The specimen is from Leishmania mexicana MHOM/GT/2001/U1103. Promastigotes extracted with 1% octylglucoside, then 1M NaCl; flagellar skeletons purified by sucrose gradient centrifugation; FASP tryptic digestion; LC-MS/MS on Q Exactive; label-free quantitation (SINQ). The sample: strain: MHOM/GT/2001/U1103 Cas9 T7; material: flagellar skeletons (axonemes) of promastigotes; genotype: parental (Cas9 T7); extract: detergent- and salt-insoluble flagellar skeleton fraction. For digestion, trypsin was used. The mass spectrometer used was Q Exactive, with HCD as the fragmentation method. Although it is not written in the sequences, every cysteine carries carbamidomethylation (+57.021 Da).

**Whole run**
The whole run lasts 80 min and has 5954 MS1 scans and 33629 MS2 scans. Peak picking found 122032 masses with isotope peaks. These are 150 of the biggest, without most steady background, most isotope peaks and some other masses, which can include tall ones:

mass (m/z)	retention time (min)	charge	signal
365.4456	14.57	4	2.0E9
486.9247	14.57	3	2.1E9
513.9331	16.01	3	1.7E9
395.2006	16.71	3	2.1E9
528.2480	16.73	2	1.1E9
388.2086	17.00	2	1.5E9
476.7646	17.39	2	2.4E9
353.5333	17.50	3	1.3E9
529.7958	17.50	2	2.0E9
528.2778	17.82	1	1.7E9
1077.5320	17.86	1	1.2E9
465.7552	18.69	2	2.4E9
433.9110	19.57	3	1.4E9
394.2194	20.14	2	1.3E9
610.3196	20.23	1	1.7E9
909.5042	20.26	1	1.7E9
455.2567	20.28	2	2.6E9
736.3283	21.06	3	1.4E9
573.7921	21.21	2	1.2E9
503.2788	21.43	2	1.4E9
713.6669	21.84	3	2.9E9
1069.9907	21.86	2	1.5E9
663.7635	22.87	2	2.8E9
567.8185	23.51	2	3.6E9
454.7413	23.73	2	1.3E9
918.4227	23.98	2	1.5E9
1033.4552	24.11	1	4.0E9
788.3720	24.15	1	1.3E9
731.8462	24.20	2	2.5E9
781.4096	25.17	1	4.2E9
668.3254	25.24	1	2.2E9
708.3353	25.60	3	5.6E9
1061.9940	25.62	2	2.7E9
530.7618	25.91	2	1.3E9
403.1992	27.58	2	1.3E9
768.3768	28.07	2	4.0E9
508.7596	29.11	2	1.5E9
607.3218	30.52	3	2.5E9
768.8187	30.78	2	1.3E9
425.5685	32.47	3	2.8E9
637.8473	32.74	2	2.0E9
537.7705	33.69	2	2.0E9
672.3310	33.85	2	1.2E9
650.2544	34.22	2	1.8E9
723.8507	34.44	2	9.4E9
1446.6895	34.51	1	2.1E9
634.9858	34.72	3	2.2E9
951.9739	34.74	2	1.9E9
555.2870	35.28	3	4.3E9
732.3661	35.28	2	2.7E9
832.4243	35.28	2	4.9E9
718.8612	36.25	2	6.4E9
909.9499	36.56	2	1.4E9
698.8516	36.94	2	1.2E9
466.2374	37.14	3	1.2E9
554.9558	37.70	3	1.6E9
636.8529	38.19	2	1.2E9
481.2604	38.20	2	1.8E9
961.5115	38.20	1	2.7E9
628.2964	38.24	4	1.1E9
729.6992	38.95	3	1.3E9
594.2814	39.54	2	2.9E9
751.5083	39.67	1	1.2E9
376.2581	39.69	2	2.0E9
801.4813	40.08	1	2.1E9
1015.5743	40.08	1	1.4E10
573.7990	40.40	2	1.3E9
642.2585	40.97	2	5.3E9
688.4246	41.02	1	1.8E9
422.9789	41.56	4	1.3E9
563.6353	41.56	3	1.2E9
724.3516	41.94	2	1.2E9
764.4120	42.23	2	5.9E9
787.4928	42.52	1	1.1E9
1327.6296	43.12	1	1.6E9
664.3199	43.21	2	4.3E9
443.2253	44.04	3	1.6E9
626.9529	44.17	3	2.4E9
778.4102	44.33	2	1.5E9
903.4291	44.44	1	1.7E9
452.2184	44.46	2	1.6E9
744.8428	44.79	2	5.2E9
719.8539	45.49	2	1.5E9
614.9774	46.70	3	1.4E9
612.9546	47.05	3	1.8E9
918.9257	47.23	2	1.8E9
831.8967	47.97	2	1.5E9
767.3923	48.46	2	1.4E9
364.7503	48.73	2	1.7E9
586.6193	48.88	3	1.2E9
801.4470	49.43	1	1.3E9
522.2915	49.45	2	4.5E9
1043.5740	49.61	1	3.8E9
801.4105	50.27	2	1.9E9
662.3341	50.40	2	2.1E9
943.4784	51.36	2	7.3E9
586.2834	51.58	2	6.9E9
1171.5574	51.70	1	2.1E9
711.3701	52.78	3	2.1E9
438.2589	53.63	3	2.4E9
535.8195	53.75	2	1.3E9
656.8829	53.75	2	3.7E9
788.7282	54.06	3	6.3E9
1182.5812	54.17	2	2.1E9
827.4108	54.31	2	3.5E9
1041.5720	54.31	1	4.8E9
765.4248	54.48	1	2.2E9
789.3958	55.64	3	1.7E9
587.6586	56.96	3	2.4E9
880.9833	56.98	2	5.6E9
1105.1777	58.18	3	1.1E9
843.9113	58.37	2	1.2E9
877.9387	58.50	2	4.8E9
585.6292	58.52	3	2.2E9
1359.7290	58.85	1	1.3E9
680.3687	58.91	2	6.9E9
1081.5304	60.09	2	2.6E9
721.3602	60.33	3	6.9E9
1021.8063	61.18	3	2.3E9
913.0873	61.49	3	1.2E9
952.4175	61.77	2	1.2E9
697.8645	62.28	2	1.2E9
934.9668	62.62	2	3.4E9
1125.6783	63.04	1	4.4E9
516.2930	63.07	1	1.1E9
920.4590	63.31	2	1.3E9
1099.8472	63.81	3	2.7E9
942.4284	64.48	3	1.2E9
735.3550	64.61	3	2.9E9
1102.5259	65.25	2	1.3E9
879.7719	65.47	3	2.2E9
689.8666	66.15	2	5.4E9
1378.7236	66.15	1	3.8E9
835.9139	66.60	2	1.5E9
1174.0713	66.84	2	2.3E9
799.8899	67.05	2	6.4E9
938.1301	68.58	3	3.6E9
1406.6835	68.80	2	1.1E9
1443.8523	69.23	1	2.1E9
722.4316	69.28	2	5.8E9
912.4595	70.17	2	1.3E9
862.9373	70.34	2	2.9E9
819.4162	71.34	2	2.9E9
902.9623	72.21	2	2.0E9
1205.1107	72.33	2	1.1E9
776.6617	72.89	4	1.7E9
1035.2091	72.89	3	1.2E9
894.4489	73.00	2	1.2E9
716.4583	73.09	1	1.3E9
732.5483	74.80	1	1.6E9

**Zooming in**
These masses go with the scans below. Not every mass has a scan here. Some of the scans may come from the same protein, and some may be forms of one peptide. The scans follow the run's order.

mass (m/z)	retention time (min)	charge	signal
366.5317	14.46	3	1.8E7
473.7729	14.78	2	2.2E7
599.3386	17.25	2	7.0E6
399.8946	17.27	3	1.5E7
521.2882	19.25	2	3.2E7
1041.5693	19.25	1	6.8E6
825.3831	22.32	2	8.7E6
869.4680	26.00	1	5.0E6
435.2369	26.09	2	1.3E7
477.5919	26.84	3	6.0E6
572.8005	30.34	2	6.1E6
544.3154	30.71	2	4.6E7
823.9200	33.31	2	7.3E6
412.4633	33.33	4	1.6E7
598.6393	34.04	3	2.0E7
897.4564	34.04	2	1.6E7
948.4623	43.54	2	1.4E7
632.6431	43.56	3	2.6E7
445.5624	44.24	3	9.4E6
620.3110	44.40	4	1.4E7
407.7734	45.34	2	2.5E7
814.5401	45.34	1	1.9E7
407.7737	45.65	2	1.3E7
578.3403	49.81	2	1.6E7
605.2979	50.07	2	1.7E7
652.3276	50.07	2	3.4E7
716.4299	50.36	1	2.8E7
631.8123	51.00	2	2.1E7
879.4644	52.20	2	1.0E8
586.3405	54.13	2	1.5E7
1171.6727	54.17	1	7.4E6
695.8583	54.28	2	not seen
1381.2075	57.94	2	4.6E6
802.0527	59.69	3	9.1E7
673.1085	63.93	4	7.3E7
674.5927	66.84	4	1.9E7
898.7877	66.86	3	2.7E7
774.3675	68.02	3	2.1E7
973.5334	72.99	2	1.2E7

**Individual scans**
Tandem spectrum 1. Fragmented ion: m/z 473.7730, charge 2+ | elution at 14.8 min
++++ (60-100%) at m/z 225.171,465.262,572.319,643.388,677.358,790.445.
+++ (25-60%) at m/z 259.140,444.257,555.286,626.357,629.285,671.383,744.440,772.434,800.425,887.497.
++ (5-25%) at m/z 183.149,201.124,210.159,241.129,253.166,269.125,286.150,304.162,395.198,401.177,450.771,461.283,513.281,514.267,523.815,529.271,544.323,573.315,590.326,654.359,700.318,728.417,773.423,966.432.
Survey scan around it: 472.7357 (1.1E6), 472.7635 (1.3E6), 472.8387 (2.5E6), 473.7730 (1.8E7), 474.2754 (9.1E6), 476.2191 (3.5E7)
Fragment assignments:
201.12,int(LS)
253.17,b2-NH3
259.14,y2-NH3
444.26,b4
465.26,prec-NH3++
544.32,a5
555.29,b5-NH3
572.32,b5
590.33,y5
643.39,a6
654.36,b6-NH3
671.38,b6
677.36,y6
744.44,a7
772.43,b7
773.42,y7-NH3
790.45,y7
Hits:
1. RLSSQVTR [90%]

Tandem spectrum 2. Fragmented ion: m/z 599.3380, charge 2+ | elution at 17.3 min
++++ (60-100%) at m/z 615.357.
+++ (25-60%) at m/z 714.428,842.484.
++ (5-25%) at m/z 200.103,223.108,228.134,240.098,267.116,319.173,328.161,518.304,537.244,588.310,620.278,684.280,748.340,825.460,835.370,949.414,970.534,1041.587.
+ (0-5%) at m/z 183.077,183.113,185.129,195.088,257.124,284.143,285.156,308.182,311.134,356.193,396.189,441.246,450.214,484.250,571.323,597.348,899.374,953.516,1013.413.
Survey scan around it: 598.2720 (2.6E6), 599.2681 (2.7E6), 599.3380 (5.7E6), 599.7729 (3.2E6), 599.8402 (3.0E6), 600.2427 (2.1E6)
Fragment assignments:
200.10,int(AQ)
228.13,b3
257.12,int(QQ)
308.18,y6++
328.16,int(AQQ)
356.19,b4
441.25,int(PGSAK)
484.25,b5
518.30,y5
597.35,y6-H2O
615.36,y6
714.43,y7
825.46,y8-NH3
842.48,y8
953.52,y9-NH3
970.53,y9
1041.59,y10
Hits:
1. GVAQQVPGSAKR [99%]
Another precursor seems to contribute: AINSQMSM[Oxidation]SGR, 2+, precursor 599.27. Ions: b2 185.13, y3 319.17, y6 684.28, y8 899.37, y9 1013.41

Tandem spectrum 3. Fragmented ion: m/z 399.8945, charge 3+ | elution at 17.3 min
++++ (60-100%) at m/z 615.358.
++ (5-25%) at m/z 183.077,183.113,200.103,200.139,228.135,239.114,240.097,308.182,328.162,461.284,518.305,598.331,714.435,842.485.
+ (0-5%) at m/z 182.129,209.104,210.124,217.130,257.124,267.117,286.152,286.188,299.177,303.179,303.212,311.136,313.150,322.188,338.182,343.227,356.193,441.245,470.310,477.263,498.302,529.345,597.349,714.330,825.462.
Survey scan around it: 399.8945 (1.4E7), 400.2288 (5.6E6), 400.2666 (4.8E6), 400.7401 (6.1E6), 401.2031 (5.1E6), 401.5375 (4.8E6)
Same neutral mass as scan 2, at another charge and at about the same time. Shared peaks include scan 2's b3, b4, y5, y6, y6++ and y8.
Fragment assignments:
200.10,int(AQ)
200.14,a3
210.12,b3-H2O
228.14,b3
257.12,int(QQ)
286.19,y2-NH3
299.18,y6-H2O++
303.21,y2
308.18,y6++
313.15,int(PGSA)
328.16,int(AQQ)
338.18,b4-H2O
356.19,b4
441.25,int(PGSAK)
461.28,y4
477.26,y9-NH3++
518.31,y5
597.35,y6-H2O
598.33,y6-NH3
615.36,y6
825.46,y8-NH3
842.49,y8
Hits:
1. GVAQQVPGSAKR [99%]

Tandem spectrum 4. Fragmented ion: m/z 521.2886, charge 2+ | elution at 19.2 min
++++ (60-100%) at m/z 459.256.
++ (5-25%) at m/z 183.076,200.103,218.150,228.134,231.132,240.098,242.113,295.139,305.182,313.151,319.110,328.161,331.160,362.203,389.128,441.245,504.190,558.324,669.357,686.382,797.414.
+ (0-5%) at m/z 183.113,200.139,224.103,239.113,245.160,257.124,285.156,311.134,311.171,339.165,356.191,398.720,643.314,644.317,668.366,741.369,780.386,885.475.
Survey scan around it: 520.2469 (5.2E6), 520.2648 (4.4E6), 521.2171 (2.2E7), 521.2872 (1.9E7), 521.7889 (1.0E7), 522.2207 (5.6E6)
Compared with scan 2, the neutral mass is about 156.10 Da lighter. Shared peaks include that scan's b3 and b4. Moved by the same mass: scan 2's y5 to 362.20 (y4 here), y6 to 459.26 (y5 here), y7 to 558.32 (y6 here), y8 to 686.38 (y7 here), y10 to 885.48 (y9 here).
Fragment assignments:
200.10,int(AQ)
200.14,a3
218.15,y2
224.10,int(PGS-H2O)
228.13,b3
242.11,int(PGS)
257.12,int(QQ)
305.18,y3
313.15,int(PGSA)
328.16,int(AQQ)
339.17,b4-NH3
356.19,b4
362.20,y4
398.72,y8-H2O++
441.25,y5-H2O
459.26,y5
558.32,y6
668.37,y7-H2O
669.36,y7-NH3
686.38,y7
797.41,y8-NH3
885.48,y9
Hits:
1. GVAQQVPGSAK [99%]

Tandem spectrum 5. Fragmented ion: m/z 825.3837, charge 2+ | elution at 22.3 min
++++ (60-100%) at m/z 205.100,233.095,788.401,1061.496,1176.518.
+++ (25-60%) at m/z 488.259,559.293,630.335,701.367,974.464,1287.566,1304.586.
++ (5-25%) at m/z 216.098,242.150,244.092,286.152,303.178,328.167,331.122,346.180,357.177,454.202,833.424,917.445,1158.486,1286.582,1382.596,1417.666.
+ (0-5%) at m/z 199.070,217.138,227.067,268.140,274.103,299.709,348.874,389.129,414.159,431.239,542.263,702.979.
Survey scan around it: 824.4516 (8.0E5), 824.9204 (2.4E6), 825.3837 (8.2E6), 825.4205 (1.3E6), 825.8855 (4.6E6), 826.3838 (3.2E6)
Fragment assignments:
205.10,a2
216.10,int(QD-CO)
233.10,b2
242.15,int(IQ)
244.09,int(QD)
274.10,int(SGE)
286.15,y2-NH3
303.18,y2
328.17,b3-H2O
331.12,int(QDS)
346.18,b3
357.18,int(IQD)
389.13,int(DSGE)
431.24,y3
488.26,y4
542.26,y5-NH3
559.29,y5
630.34,y6
701.37,y7
788.40,y8
917.45,y9
974.46,y10
1061.50,y11
1176.52,y12
1286.58,y13-H2O
1287.57,y13-NH3
1304.59,y13
1417.67,y14
Hits:
1. TMIQDSGESAAAGQQR [99%]

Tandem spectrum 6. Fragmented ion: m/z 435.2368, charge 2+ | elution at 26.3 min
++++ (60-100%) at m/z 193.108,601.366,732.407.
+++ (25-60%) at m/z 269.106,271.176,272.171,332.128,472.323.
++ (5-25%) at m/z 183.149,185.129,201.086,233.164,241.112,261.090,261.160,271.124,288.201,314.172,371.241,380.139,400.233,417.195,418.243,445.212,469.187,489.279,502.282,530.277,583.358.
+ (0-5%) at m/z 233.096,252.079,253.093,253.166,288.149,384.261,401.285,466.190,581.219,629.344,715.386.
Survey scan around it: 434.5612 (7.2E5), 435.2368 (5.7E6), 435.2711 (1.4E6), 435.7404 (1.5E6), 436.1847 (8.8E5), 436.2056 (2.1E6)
Fragment assignments:
185.13,int(AI)
201.09,int(EA)
233.10,int(ME-CO)
241.11,a2
261.09,int(ME)
269.11,b2
271.18,y2-NH3
288.20,y2
314.17,int(EAI)
332.13,int(MEA)
380.14,b3-H2O
384.26,y3-NH3
401.29,y3
445.21,int(MEAI)
469.19,b4
472.32,y4
583.36,y5-H2O
601.37,y5
715.39,y6-NH3
732.41,y6
Hits:
1. HMEAILR [99%]

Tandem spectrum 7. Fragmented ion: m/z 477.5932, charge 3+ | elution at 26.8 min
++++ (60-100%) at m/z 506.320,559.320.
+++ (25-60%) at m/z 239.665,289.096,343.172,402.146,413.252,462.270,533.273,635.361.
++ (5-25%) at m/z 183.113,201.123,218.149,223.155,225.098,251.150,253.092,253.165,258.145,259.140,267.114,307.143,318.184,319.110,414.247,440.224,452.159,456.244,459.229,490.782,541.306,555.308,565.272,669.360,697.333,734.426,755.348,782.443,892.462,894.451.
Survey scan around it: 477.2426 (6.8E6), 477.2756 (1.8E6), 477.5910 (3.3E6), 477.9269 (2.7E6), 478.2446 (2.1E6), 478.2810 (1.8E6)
Fragment assignments:
253.17,b2-NH3
318.18,b5++
452.16,int(CQY)
506.32,b4
635.36,b5
697.33,y5
734.43,b6
894.45,b7
Hits:
1. LRVHEVCQYVK [90%]

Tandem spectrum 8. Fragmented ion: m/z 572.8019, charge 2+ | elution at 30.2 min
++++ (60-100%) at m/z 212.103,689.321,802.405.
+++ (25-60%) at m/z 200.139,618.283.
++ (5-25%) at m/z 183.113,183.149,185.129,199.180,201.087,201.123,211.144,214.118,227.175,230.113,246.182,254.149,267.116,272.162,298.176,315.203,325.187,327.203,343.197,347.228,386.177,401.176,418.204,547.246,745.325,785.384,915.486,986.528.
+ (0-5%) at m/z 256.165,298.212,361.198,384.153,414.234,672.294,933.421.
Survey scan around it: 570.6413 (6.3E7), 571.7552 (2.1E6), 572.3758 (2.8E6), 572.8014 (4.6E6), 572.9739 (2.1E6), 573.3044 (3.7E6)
Fragment assignments:
185.13,int(AI)
199.18,int(IL-CO)
201.09,int(AE)
212.10,b3-H2O
227.18,int(IL)
230.11,b3
254.15,int(SAI-H2O)
256.17,int(LAA)
272.16,int(SAI)
298.21,int(AIL)
315.20,a4
325.19,b4-H2O
343.20,b4
401.18,y3-NH3
418.20,y3
547.25,y4
618.28,y5
672.29,y6-NH3
689.32,y6
785.38,y7-NH3
802.41,y7
915.49,y8
986.53,y9
Hits:
1. ASAILAAEQDR [99%]

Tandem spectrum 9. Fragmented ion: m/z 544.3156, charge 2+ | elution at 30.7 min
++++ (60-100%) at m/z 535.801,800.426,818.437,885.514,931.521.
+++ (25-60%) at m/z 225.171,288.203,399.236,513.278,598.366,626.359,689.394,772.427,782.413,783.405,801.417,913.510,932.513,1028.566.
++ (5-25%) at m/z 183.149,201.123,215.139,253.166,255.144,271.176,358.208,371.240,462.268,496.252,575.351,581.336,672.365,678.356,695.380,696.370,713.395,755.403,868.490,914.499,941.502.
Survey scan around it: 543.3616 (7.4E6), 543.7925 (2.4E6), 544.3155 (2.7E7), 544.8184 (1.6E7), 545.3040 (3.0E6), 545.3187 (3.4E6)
Fragment assignments:
201.12,int(LS)
253.17,b2-NH3
271.18,y2-NH3
288.20,y2
358.21,y3-NH3
371.24,a3
399.24,b3
462.27,y4
496.25,b4-NH3
513.28,b4
535.80,prec-NH3++
575.35,y5
598.37,a5
626.36,b5
672.37,y6-NH3
689.39,y6
695.38,b6-H2O
696.37,b6-NH3
713.40,b6
772.43,a7
782.41,b7-H2O
783.41,b7-NH3
800.43,b7
801.42,y7-NH3
818.44,y7
885.51,a8
913.51,b8
914.50,y8-NH3
931.52,y8
Hits:
1. RLENLSSLR [99%]

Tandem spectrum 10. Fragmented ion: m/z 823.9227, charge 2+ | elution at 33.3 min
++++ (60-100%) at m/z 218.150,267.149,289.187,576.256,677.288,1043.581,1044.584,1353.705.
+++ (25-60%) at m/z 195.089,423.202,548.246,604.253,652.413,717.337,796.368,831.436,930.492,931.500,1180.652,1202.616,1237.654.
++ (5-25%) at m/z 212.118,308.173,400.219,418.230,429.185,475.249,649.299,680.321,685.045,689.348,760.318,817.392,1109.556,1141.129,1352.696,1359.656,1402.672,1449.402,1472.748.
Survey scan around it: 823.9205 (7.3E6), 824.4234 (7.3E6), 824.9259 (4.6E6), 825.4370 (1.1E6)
Fragment assignments:
218.15,y2
267.15,a2
289.19,y3
308.17,int(GHL)
400.22,y4-H2O
418.23,y4
423.20,int(DGHL)
576.26,a5
604.25,b5
717.34,b6
831.44,y7
1043.58,y9
1044.58,y9 isotope
1180.65,y10
1352.70,y12
Hits:
1. FFDGHLVRQEEAAK [99%]

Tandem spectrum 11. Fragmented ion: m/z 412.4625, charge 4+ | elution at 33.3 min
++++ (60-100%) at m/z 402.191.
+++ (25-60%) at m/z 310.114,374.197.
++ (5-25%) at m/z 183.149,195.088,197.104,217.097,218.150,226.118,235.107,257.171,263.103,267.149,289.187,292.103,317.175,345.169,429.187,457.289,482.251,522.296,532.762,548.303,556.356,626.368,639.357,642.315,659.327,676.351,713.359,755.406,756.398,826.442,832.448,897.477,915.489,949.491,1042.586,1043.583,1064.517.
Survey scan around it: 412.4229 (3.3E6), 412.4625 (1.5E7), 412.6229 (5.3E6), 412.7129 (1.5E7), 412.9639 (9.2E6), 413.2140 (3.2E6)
The same neutral mass as scan 10, in a different charge state and at about the same time. Shared peaks include scan 10's y2, y3 and y9.
Fragment assignments:
218.15,y2
267.15,a2
289.19,y3
522.30,y9++
1043.58,y9
Hits:
1. FFDGHLVRQEEAAK [60%]

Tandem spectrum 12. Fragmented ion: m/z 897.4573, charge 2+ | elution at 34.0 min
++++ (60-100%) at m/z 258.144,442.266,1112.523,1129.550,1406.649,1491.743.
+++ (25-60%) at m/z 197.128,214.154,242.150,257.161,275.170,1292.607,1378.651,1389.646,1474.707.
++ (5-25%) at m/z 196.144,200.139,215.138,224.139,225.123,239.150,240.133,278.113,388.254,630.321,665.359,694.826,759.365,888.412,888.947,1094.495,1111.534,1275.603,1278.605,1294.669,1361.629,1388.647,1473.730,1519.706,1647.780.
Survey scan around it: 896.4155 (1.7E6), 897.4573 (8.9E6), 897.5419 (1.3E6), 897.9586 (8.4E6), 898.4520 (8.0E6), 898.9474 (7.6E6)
Fragment assignments:
197.13,int(TL-H2O)
214.15,a2
215.14,int(TL)
224.14,b2-H2O
225.12,b2-NH3
242.15,b2
257.16,y2-H2O
258.14,y2-NH3
275.17,y2
278.11,int(YN)
388.25,y3
665.36,y5
694.83,b12-H2O++
888.95,prec-NH3++
1111.53,b10-H2O
1112.52,b10-NH3
1129.55,b10
1292.61,b11
1294.67,y11
1378.65,a12
1388.65,b12-H2O
1406.65,b12
1647.78,b14
Hits:
1. QLEEGRTLSDYNIQK [99%]

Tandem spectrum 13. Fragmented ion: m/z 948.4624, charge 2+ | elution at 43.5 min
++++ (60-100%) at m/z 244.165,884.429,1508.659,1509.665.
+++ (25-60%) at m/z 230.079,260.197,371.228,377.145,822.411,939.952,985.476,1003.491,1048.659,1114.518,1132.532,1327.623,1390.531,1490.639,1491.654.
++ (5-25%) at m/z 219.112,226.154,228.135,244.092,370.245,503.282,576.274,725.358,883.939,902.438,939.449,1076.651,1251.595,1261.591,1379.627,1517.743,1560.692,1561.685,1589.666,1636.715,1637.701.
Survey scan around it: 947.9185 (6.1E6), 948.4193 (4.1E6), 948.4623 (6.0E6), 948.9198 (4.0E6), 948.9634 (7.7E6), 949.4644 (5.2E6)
Fragment assignments:
230.08,int(ND)
244.09,int(DQ)
260.20,y2
370.25,y3-H2O
371.23,y3-NH3
377.15,int(FND)
503.28,y4
883.94,y14++
884.43,b7-H2O
902.44,b7
939.45,prec-H2O++
939.95,prec-NH3++
985.48,b8-H2O
1003.49,b8
1114.52,b9-H2O
1132.53,b9
1261.59,b10-H2O
1490.64,b12-H2O
1491.65,b12-NH3
1508.66,b12
1509.67,b12 isotope
1636.72,b13
Hits:
1. EPLDRYQTEFNDQLK [99%]

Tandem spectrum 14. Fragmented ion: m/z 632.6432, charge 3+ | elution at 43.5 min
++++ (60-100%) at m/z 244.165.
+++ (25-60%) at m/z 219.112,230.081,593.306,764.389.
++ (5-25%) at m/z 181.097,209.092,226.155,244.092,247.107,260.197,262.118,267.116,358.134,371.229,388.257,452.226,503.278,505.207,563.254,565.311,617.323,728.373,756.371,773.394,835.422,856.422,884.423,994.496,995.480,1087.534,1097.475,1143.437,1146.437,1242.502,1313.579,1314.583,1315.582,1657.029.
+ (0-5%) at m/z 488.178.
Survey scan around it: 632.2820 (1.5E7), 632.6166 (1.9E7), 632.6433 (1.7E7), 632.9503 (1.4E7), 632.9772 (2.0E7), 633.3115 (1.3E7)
Fragment assignments:
209.09,b2-H2O
260.20,y2
358.13,int(NDQ)
371.23,y3-NH3
388.26,y3
503.28,y4
505.21,int(FNDQ)
563.25,int(DRYQ)
593.31,b5-H2O
617.32,y5
756.37,b6-H2O
764.39,y6
773.39,int(PLDRYQ)
835.42,y13++
884.42,b7-H2O
994.50,y8
Hits:
1. EPLDRYQTEFNDQLK [99%]

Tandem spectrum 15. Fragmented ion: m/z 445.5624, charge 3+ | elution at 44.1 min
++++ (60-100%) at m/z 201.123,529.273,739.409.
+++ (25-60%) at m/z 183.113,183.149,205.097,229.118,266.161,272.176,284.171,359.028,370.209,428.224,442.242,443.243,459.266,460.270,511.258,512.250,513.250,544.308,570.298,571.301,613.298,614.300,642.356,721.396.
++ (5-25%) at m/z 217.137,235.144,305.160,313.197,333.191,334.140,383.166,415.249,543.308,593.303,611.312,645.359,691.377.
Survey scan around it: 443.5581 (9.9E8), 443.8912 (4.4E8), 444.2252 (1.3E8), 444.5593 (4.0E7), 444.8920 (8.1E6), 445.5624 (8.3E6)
Fragment assignments:
205.10,b2
266.16,y2-H2O
284.17,y2
334.14,b3
370.21,y7++
383.17,int(TGSH)
428.22,y4
511.26,y5-H2O
512.25,y5-NH3
529.27,y5
593.30,int(PLTGSH)
642.36,y6
721.40,y7-H2O
739.41,y7
Hits:
1. GFEVYPLTGSHK [99%]

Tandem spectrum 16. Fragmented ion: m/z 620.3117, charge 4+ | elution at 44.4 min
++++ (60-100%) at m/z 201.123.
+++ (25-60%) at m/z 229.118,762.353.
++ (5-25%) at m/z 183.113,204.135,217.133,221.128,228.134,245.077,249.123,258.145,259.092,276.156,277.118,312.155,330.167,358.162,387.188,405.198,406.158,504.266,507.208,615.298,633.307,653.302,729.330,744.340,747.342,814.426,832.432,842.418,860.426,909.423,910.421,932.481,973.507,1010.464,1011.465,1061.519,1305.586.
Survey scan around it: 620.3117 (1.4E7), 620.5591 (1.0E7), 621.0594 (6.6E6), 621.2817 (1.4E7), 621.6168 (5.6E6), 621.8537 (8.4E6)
Fragment assignments:
504.27,b4
615.30,b5-H2O
633.31,b5
653.30,y12++
729.33,b6-H2O
744.34,y14-H2O++
747.34,b6
832.43,a7
842.42,b7-H2O
860.43,b7
932.48,y9
973.51,b8
1061.52,y10
1305.59,y12
Hits:
1. EAFRENLLTVDEEDEARAAATK [90%]
Another precursor seems to contribute: DLTFEEVEEK, 2+, precursor 619.79. Ions: b2 229.12, y2 276.16, b3 330.17, y3 405.20, y6 762.35, y7 909.42, y8 1010.46

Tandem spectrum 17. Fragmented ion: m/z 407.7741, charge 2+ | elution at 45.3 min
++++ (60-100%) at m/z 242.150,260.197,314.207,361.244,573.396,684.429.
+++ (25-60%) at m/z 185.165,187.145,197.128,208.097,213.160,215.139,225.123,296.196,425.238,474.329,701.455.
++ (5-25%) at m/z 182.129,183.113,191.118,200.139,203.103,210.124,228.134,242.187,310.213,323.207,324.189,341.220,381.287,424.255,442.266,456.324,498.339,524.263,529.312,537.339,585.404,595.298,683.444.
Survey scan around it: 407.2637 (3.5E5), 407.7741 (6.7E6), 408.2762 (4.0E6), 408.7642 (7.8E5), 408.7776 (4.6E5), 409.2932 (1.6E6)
Fragment assignments:
185.17,int(VL-CO)
187.15,int(LT-CO)
197.13,int(LT-H2O)
200.14,int(QV-CO)
213.16,int(VL)
215.14,int(LT)
225.12,b2-NH3
228.13,int(QV)
242.15,b2
242.19,y2-H2O
260.20,y2
296.20,int(VLT-H2O)
314.21,int(VLT)
323.21,b3-H2O
324.19,b3-NH3
341.22,b3
361.24,y3
442.27,int(QVLT)
474.33,y4
537.34,b5-H2O
573.40,y5
683.44,y6-H2O
684.43,y6-NH3
701.46,y6
Hits:
1. LQVLTLK [99%]

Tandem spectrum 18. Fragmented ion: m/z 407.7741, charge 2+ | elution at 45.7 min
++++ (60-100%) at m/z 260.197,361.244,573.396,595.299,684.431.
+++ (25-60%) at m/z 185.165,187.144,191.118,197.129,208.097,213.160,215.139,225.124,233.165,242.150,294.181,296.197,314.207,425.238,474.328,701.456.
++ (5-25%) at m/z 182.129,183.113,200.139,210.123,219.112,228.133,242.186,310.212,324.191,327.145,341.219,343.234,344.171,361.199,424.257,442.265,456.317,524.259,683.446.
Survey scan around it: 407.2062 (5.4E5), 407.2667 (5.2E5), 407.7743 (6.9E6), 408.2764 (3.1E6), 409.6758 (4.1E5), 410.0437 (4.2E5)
Same precursor as scan 17 and at about the same time. Shared peaks include scan 17's b2, b3, y2, y3, y4, y5 and y6.
Fragment assignments:
185.17,int(VL-CO)
187.14,int(LT-CO)
197.13,int(LT-H2O)
200.14,int(QV-CO)
213.16,int(VL)
215.14,int(LT)
225.12,b2-NH3
228.13,int(QV)
242.15,b2
242.19,y2-H2O
260.20,y2
296.20,int(VLT-H2O)
314.21,int(VLT)
324.19,b3-NH3
341.22,b3
343.23,y3-H2O
361.24,y3
442.27,int(QVLT)
456.32,y4-H2O
474.33,y4
573.40,y5
683.45,y6-H2O
684.43,y6-NH3
701.46,y6
Hits:
1. LQVLTLK [99%]

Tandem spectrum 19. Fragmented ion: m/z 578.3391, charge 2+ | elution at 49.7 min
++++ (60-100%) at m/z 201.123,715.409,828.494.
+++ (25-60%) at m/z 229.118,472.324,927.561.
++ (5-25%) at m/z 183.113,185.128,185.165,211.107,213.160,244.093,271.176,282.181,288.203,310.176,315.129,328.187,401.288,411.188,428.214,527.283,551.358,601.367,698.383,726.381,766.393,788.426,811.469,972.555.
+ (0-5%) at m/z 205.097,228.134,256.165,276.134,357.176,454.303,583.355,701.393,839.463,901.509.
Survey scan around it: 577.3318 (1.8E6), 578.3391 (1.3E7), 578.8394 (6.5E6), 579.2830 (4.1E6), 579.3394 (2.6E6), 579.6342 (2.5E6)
Fragment assignments:
185.17,int(VI-CO)
201.12,a2
211.11,b2-H2O
213.16,int(VI)
228.13,int(IN)
229.12,b2
244.09,int(NE)
271.18,y2-NH3
288.20,y2
310.18,b3-H2O
315.13,int(NEA)
328.19,b3
357.18,int(INE)
401.29,y3
428.21,int(INEA)
472.32,y4
583.36,y5-H2O
601.37,y5
698.38,y6-NH3
715.41,y6
811.47,y7-NH3
828.49,y7
927.56,y8
Hits:
1. EVVINEALIR [99%]
Another precursor seems to contribute: ALALSAAELAAR, 2+, precursor 578.84. Ions: b2 185.13, b3 256.17, y7 701.39, y8 788.43, y9 901.51

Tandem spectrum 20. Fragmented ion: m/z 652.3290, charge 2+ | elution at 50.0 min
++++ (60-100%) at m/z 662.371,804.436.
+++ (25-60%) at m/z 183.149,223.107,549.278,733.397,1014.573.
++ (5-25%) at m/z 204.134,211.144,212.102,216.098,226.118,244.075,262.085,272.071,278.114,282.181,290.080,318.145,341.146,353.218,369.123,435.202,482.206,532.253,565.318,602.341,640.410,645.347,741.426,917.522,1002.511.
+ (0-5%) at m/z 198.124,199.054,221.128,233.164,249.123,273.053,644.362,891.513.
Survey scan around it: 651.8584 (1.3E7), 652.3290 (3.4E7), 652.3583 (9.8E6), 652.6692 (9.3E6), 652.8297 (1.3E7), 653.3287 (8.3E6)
Fragment assignments:
183.15,int(PL-CO)
211.14,int(PL)
212.10,int(PN)
262.09,a2
272.07,b2-H2O
278.11,int(NY)
282.18,int(PLA)
290.08,b2
353.22,int(PLAA)
369.12,b3-H2O
435.20,y3-NH3
482.21,b4-H2O
532.25,y4-NH3
549.28,y4
733.40,y6
804.44,y7
917.52,y8
1014.57,y9
Hits:
1. ECPLAALPNYR [99%]

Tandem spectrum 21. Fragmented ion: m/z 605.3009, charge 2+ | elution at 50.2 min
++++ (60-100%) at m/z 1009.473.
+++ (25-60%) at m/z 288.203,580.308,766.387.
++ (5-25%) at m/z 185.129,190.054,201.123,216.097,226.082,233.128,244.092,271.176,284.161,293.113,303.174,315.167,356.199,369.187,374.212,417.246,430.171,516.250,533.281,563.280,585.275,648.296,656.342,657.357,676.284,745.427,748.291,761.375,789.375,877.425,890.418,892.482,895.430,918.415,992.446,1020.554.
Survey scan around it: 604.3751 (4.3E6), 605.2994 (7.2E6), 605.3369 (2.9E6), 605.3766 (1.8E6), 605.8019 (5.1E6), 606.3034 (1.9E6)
Fragment assignments:
201.12,b2
216.10,int(NE-CO)
226.08,int(NE-H2O)
244.09,int(NE)
271.18,y2-NH3
288.20,y2
293.11,int(YE)
315.17,b3
417.25,y3
430.17,int(NEW)
563.28,y4-NH3
580.31,y4
766.39,y5
877.43,y6-H2O
895.43,y6
992.45,y7-NH3
1009.47,y7
Hits:
1. TVNEWYELR [99%]

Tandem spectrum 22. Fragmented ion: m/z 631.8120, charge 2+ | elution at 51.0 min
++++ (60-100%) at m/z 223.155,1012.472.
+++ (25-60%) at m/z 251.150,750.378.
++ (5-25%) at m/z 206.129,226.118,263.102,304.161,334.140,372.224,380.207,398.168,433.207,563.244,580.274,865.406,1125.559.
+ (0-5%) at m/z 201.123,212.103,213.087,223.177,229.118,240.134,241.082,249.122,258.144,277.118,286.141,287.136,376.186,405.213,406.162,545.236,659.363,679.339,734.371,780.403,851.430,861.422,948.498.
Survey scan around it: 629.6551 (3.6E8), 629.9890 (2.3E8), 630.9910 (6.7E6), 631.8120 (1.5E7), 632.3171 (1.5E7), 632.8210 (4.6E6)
Fragment assignments:
223.16,a2
249.12,int(FE-CO)
251.15,b2
263.10,int(FD)
277.12,int(FE)
286.14,int(DAV)
287.14,y2-NH3
304.16,y2
334.14,int(FDA)
376.19,int(IFD)
380.21,b3-H2O
406.16,int(FEE)
433.21,y3
563.24,y4-NH3
580.27,y4
679.34,y5
750.38,y6
865.41,y7
1012.47,y8
1125.56,y9
Hits:
1. HIFDAVFEER [99%]

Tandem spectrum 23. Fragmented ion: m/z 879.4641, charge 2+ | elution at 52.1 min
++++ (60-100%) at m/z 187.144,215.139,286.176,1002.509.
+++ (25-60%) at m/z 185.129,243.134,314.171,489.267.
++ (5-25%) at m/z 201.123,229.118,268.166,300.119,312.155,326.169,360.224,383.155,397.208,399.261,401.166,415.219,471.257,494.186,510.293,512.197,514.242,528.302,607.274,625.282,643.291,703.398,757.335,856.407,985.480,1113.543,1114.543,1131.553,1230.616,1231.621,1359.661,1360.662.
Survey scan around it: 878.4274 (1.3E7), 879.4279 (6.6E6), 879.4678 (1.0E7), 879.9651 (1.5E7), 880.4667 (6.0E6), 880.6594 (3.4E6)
Fragment assignments:
185.13,int(IA)
187.14,a2
201.12,int(EV-CO)
215.14,b2
229.12,int(EV)
243.13,int(LE)
268.17,b3-H2O
286.18,b3
300.12,int(PSD)
314.17,int(ALE)
326.17,int(VEP)
360.22,y3
399.26,b4
401.17,int(PSDT)
471.26,y4-H2O
489.27,y4
510.29,b5-H2O
528.30,b5
643.29,int(PSDTIE)
703.40,y6
985.48,y9-NH3
1002.51,y9
1113.54,y10-H2O
1114.54,y10-H2O isotope
1131.55,y10
1230.62,y11
1231.62,y11 isotope
1359.66,y12
1360.66,y12 isotope
Hits:
1. TIALEVEPSDTIENVK [99%]

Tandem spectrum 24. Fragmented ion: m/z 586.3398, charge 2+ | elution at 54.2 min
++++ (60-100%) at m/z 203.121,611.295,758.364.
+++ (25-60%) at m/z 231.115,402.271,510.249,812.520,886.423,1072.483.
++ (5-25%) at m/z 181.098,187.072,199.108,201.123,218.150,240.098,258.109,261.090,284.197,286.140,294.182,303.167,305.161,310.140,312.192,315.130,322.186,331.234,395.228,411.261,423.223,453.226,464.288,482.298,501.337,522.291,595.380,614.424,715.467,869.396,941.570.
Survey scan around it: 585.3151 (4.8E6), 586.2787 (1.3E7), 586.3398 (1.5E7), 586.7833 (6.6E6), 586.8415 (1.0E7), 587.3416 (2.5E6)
Fragment assignments:
201.12,y2-NH3
203.12,a2
218.15,y2
231.12,b2
284.20,int(LVA)
294.18,int(PTL-H2O)
312.19,int(PTL)
331.23,y3
402.27,y4
411.26,int(PTLV)
482.30,int(PTLVA)
501.34,y5
595.38,int(PTLVAL)
614.42,y6
715.47,y7
812.52,y8
941.57,y9
Hits:
1. VMEPTLVALAK [99%]

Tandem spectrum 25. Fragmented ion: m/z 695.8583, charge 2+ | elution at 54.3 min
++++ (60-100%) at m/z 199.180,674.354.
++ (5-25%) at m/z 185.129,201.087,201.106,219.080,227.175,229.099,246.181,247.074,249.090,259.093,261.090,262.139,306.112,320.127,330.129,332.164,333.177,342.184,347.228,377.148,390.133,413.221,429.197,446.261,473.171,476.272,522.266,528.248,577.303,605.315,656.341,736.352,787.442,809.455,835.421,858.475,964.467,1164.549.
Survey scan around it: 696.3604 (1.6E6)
Fragment assignments:
199.18,a2
227.18,b2
246.18,y2
330.13,int(AEE)
347.23,y3
390.13,int(MEE)
429.20,int(AEEV)
476.27,y4
605.32,y5
736.35,y6
835.42,y7
964.47,y8
1164.55,y10
Hits:
1. LIAEEVMEETVK [99%]

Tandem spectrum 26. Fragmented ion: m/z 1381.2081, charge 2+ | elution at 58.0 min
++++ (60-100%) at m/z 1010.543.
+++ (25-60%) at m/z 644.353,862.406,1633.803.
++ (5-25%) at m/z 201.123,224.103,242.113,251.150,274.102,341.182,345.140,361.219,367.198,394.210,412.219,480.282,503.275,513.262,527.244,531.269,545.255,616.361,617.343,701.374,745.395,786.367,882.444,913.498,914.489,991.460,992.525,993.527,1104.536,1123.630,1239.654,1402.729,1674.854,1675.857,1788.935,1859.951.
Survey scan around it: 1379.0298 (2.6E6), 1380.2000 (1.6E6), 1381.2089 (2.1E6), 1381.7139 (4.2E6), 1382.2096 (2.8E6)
Fragment assignments: no ion series assigned
Hits: unknown

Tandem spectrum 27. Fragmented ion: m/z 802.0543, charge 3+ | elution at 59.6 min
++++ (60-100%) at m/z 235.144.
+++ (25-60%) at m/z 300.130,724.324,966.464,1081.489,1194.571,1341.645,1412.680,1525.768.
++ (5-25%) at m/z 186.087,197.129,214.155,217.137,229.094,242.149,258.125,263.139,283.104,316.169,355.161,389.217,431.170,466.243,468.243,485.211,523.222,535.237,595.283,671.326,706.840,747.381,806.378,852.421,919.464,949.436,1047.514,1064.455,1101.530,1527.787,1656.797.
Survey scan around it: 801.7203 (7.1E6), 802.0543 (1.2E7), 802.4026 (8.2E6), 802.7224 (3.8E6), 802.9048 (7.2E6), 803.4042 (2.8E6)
Fragment assignments:
186.09,int(GQ)
229.09,int(NN)
235.14,a2
263.14,b2
300.13,int(GQN)
316.17,int(AML)
431.17,int(NNAM)
466.24,y3
595.28,y4
671.33,y10++
706.84,y11++
724.32,y5
852.42,y6
949.44,y7-NH3
966.46,y7
1064.46,y8-NH3
1081.49,y8
1194.57,y9
1341.65,y10
1412.68,y11
1525.77,y12
1656.80,y13
Hits:
1. YVGQNNAMLAFLDNKEEYQR selected as M+1 [95%]

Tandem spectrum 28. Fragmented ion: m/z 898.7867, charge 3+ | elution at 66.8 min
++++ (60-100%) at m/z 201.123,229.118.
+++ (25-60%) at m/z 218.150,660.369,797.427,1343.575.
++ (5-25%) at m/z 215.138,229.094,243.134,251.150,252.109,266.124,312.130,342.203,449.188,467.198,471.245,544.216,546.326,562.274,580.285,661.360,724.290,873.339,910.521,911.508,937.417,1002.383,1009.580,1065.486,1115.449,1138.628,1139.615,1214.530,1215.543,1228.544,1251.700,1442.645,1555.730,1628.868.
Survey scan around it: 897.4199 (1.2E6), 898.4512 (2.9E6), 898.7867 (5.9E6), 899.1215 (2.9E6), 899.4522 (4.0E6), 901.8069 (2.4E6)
Fragment assignments:
201.12,a2
215.14,int(TI)
218.15,y2
229.09,int(NN)
229.12,b2
243.13,int(LE)
251.15,int(LH)
252.11,int(HN)
266.12,int(HQ)
342.20,b3
467.20,int(HNNT)
471.25,b4
544.22,int(HQYD)
546.33,y5
660.37,y6
797.43,y7
1009.58,y9
1065.49,b9
1138.63,y10
1228.54,b10
1251.70,y11
1343.58,b11
1442.65,b12
1555.73,b13
1628.87,y14
Hits:
1. DLLEEEAHQYDVLEVLHNNTIAK selected as M+1 [99%]

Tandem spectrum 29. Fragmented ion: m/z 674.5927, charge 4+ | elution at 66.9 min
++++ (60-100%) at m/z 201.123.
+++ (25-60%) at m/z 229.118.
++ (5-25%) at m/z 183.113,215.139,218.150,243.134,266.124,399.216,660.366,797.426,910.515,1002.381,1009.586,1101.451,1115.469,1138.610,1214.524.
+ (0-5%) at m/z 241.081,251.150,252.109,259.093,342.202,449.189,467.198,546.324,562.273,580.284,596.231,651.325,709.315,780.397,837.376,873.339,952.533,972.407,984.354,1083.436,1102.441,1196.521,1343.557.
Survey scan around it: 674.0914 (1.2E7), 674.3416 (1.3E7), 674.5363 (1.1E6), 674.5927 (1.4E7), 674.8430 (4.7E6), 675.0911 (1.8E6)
Fragment assignments:
201.12,a2
215.14,int(TI)
218.15,y2
229.12,b2
241.08,int(EE-H2O)
243.13,int(LE)
251.15,int(LH)
252.11,int(HN)
259.09,int(EE)
266.12,int(HQ)
342.20,b3
399.22,y7++
467.20,int(HNNT)
546.32,y5
660.37,y6
780.40,y7-NH3
797.43,y7
910.52,y8
1009.59,y9
1138.61,y10
Hits:
1. DLLEEEAHQYDVLEVLHNNTIAK selected as M+2 [90%]

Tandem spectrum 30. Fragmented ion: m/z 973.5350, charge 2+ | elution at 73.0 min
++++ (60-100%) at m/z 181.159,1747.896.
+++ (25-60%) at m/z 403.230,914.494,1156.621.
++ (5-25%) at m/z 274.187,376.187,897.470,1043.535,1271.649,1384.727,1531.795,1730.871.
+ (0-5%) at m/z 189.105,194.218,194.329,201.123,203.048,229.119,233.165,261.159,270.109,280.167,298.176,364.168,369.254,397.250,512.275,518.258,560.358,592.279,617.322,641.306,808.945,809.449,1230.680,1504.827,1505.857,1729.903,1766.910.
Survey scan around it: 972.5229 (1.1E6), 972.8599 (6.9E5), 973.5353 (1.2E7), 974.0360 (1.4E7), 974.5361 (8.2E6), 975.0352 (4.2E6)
Fragment assignments:
809.45,y14++
1504.83,y13
Hits:
1. EAAGIALEDVQTLLLSFR [60%]

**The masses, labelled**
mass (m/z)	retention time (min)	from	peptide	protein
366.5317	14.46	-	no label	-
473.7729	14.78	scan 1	RLSSQVTR	Centrosomal protein of 97 kDa (E9B1D8)
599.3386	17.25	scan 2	GVAQQVPGSAKR	Centrosomal protein of 97 kDa (E9B1D8)
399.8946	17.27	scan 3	GVAQQVPGSAKR	Centrosomal protein of 97 kDa (E9B1D8)
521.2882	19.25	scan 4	GVAQQVPGSAK	Centrosomal protein of 97 kDa (E9B1D8)
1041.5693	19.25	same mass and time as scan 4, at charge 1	GVAQQVPGSAK	Centrosomal protein of 97 kDa (E9B1D8)
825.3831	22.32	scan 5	TMIQDSGESAAAGQQR	Uncharacterized protein (E9AYL3)
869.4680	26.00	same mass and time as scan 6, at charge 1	HMEAILR	Centrosomal protein of 97 kDa (E9B1D8)
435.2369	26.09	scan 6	HMEAILR	Centrosomal protein of 97 kDa (E9B1D8)
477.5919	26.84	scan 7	LRVHEVCQYVK	Centrosomal protein of 97 kDa (E9B1D8)
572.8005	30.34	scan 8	ASAILAAEQDR	Centrosomal protein of 97 kDa (E9B1D8)
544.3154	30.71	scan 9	RLENLSSLR	Centrosomal protein of 97 kDa (E9B1D8)
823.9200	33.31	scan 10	FFDGHLVRQEEAAK	Centrosomal protein of 97 kDa (E9B1D8)
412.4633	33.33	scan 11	FFDGHLVRQEEAAK (uncertain)	Centrosomal protein of 97 kDa (E9B1D8), if the peptide is right
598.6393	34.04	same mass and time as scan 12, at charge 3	QLEEGRTLSDYNIQK	Ubiquitin-ribosomal protein eL40 fusion protein (E9AMU1)
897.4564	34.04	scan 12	QLEEGRTLSDYNIQK	Ubiquitin-ribosomal protein eL40 fusion protein (E9AMU1)
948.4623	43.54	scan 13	EPLDRYQTEFNDQLK	Centrosomal protein of 97 kDa (E9B1D8)
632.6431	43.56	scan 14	EPLDRYQTEFNDQLK	Centrosomal protein of 97 kDa (E9B1D8)
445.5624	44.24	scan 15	GFEVYPLTGSHK	Centrosomal protein of 97 kDa (E9B1D8)
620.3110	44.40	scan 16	EAFRENLLTVDEEDEARAAATK	Centrosomal protein of 97 kDa (E9B1D8)
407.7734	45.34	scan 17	LQVLTLK	Centrosomal protein of 97 kDa (E9B1D8)
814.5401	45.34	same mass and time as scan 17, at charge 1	LQVLTLK	Centrosomal protein of 97 kDa (E9B1D8)
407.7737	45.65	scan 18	LQVLTLK	Centrosomal protein of 97 kDa (E9B1D8)
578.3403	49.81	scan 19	EVVINEALIR	Centrosomal protein of 97 kDa (E9B1D8)
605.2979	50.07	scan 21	TVNEWYELR	Centrosomal protein of 97 kDa (E9B1D8)
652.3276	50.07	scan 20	ECPLAALPNYR	Centrosomal protein of 97 kDa (E9B1D8)
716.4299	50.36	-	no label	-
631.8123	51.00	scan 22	HIFDAVFEER	Centrosomal protein of 97 kDa (E9B1D8)
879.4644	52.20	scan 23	TIALEVEPSDTIENVK	Ubiquitin-ribosomal protein eL40 fusion protein (E9AMU1)
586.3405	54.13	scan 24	VMEPTLVALAK	Ubiquitin-ribosomal protein eL40 fusion protein (E9AMU1)
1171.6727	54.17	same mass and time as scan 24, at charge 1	VMEPTLVALAK	Ubiquitin-ribosomal protein eL40 fusion protein (E9AMU1)
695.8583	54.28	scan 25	LIAEEVMEETVK	Uncharacterized protein (E9AYL3)
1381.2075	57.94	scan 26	no label	-
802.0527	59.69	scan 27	YVGQNNAMLAFLDNKEEYQR selected as M+1	Centrosomal protein of 97 kDa (E9B1D8)
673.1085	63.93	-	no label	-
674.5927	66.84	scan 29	DLLEEEAHQYDVLEVLHNNTIAK selected as M+2	Centrosomal protein of 97 kDa (E9B1D8)
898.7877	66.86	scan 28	DLLEEEAHQYDVLEVLHNNTIAK selected as M+1	Centrosomal protein of 97 kDa (E9B1D8)
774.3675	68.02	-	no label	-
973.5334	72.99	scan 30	EAAGIALEDVQTLLLSFR (uncertain)	Centrosomal protein of 97 kDa (E9B1D8), if the peptide is right

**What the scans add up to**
- Scans 1, 2, 3, 4, 6, 7, 8, 9, 10, 13, 14, 15, 16, 17, 18, 19, 20, 21, 22, 27, 28 and 29: 18 peptides of Centrosomal protein of 97 kDa (LMXM_29_3640, E9B1D8). These scans cover residues 4-25, 80-88, 182-199, 211-224, 227-248, 284-290, 300-314, 367-385, 397-419, 449-458, 470-498, 521-531 and 534-544 of its 555 residues. Scans 11 and 30 may belong here too.
- Scans 5 and 25: 2 peptides of Uncharacterized protein (LMXM_26_2320, E9AYL3). These scans cover residues 119-134 and 329-340 of its 738 residues.
- Scans 12, 23 and 24: 3 peptides of Ubiquitin-ribosomal protein eL40 fusion protein (LMXM_09_0891, E9AMU1). These scans cover residues 12-27, 49-63 and 77-87 of its 128 residues.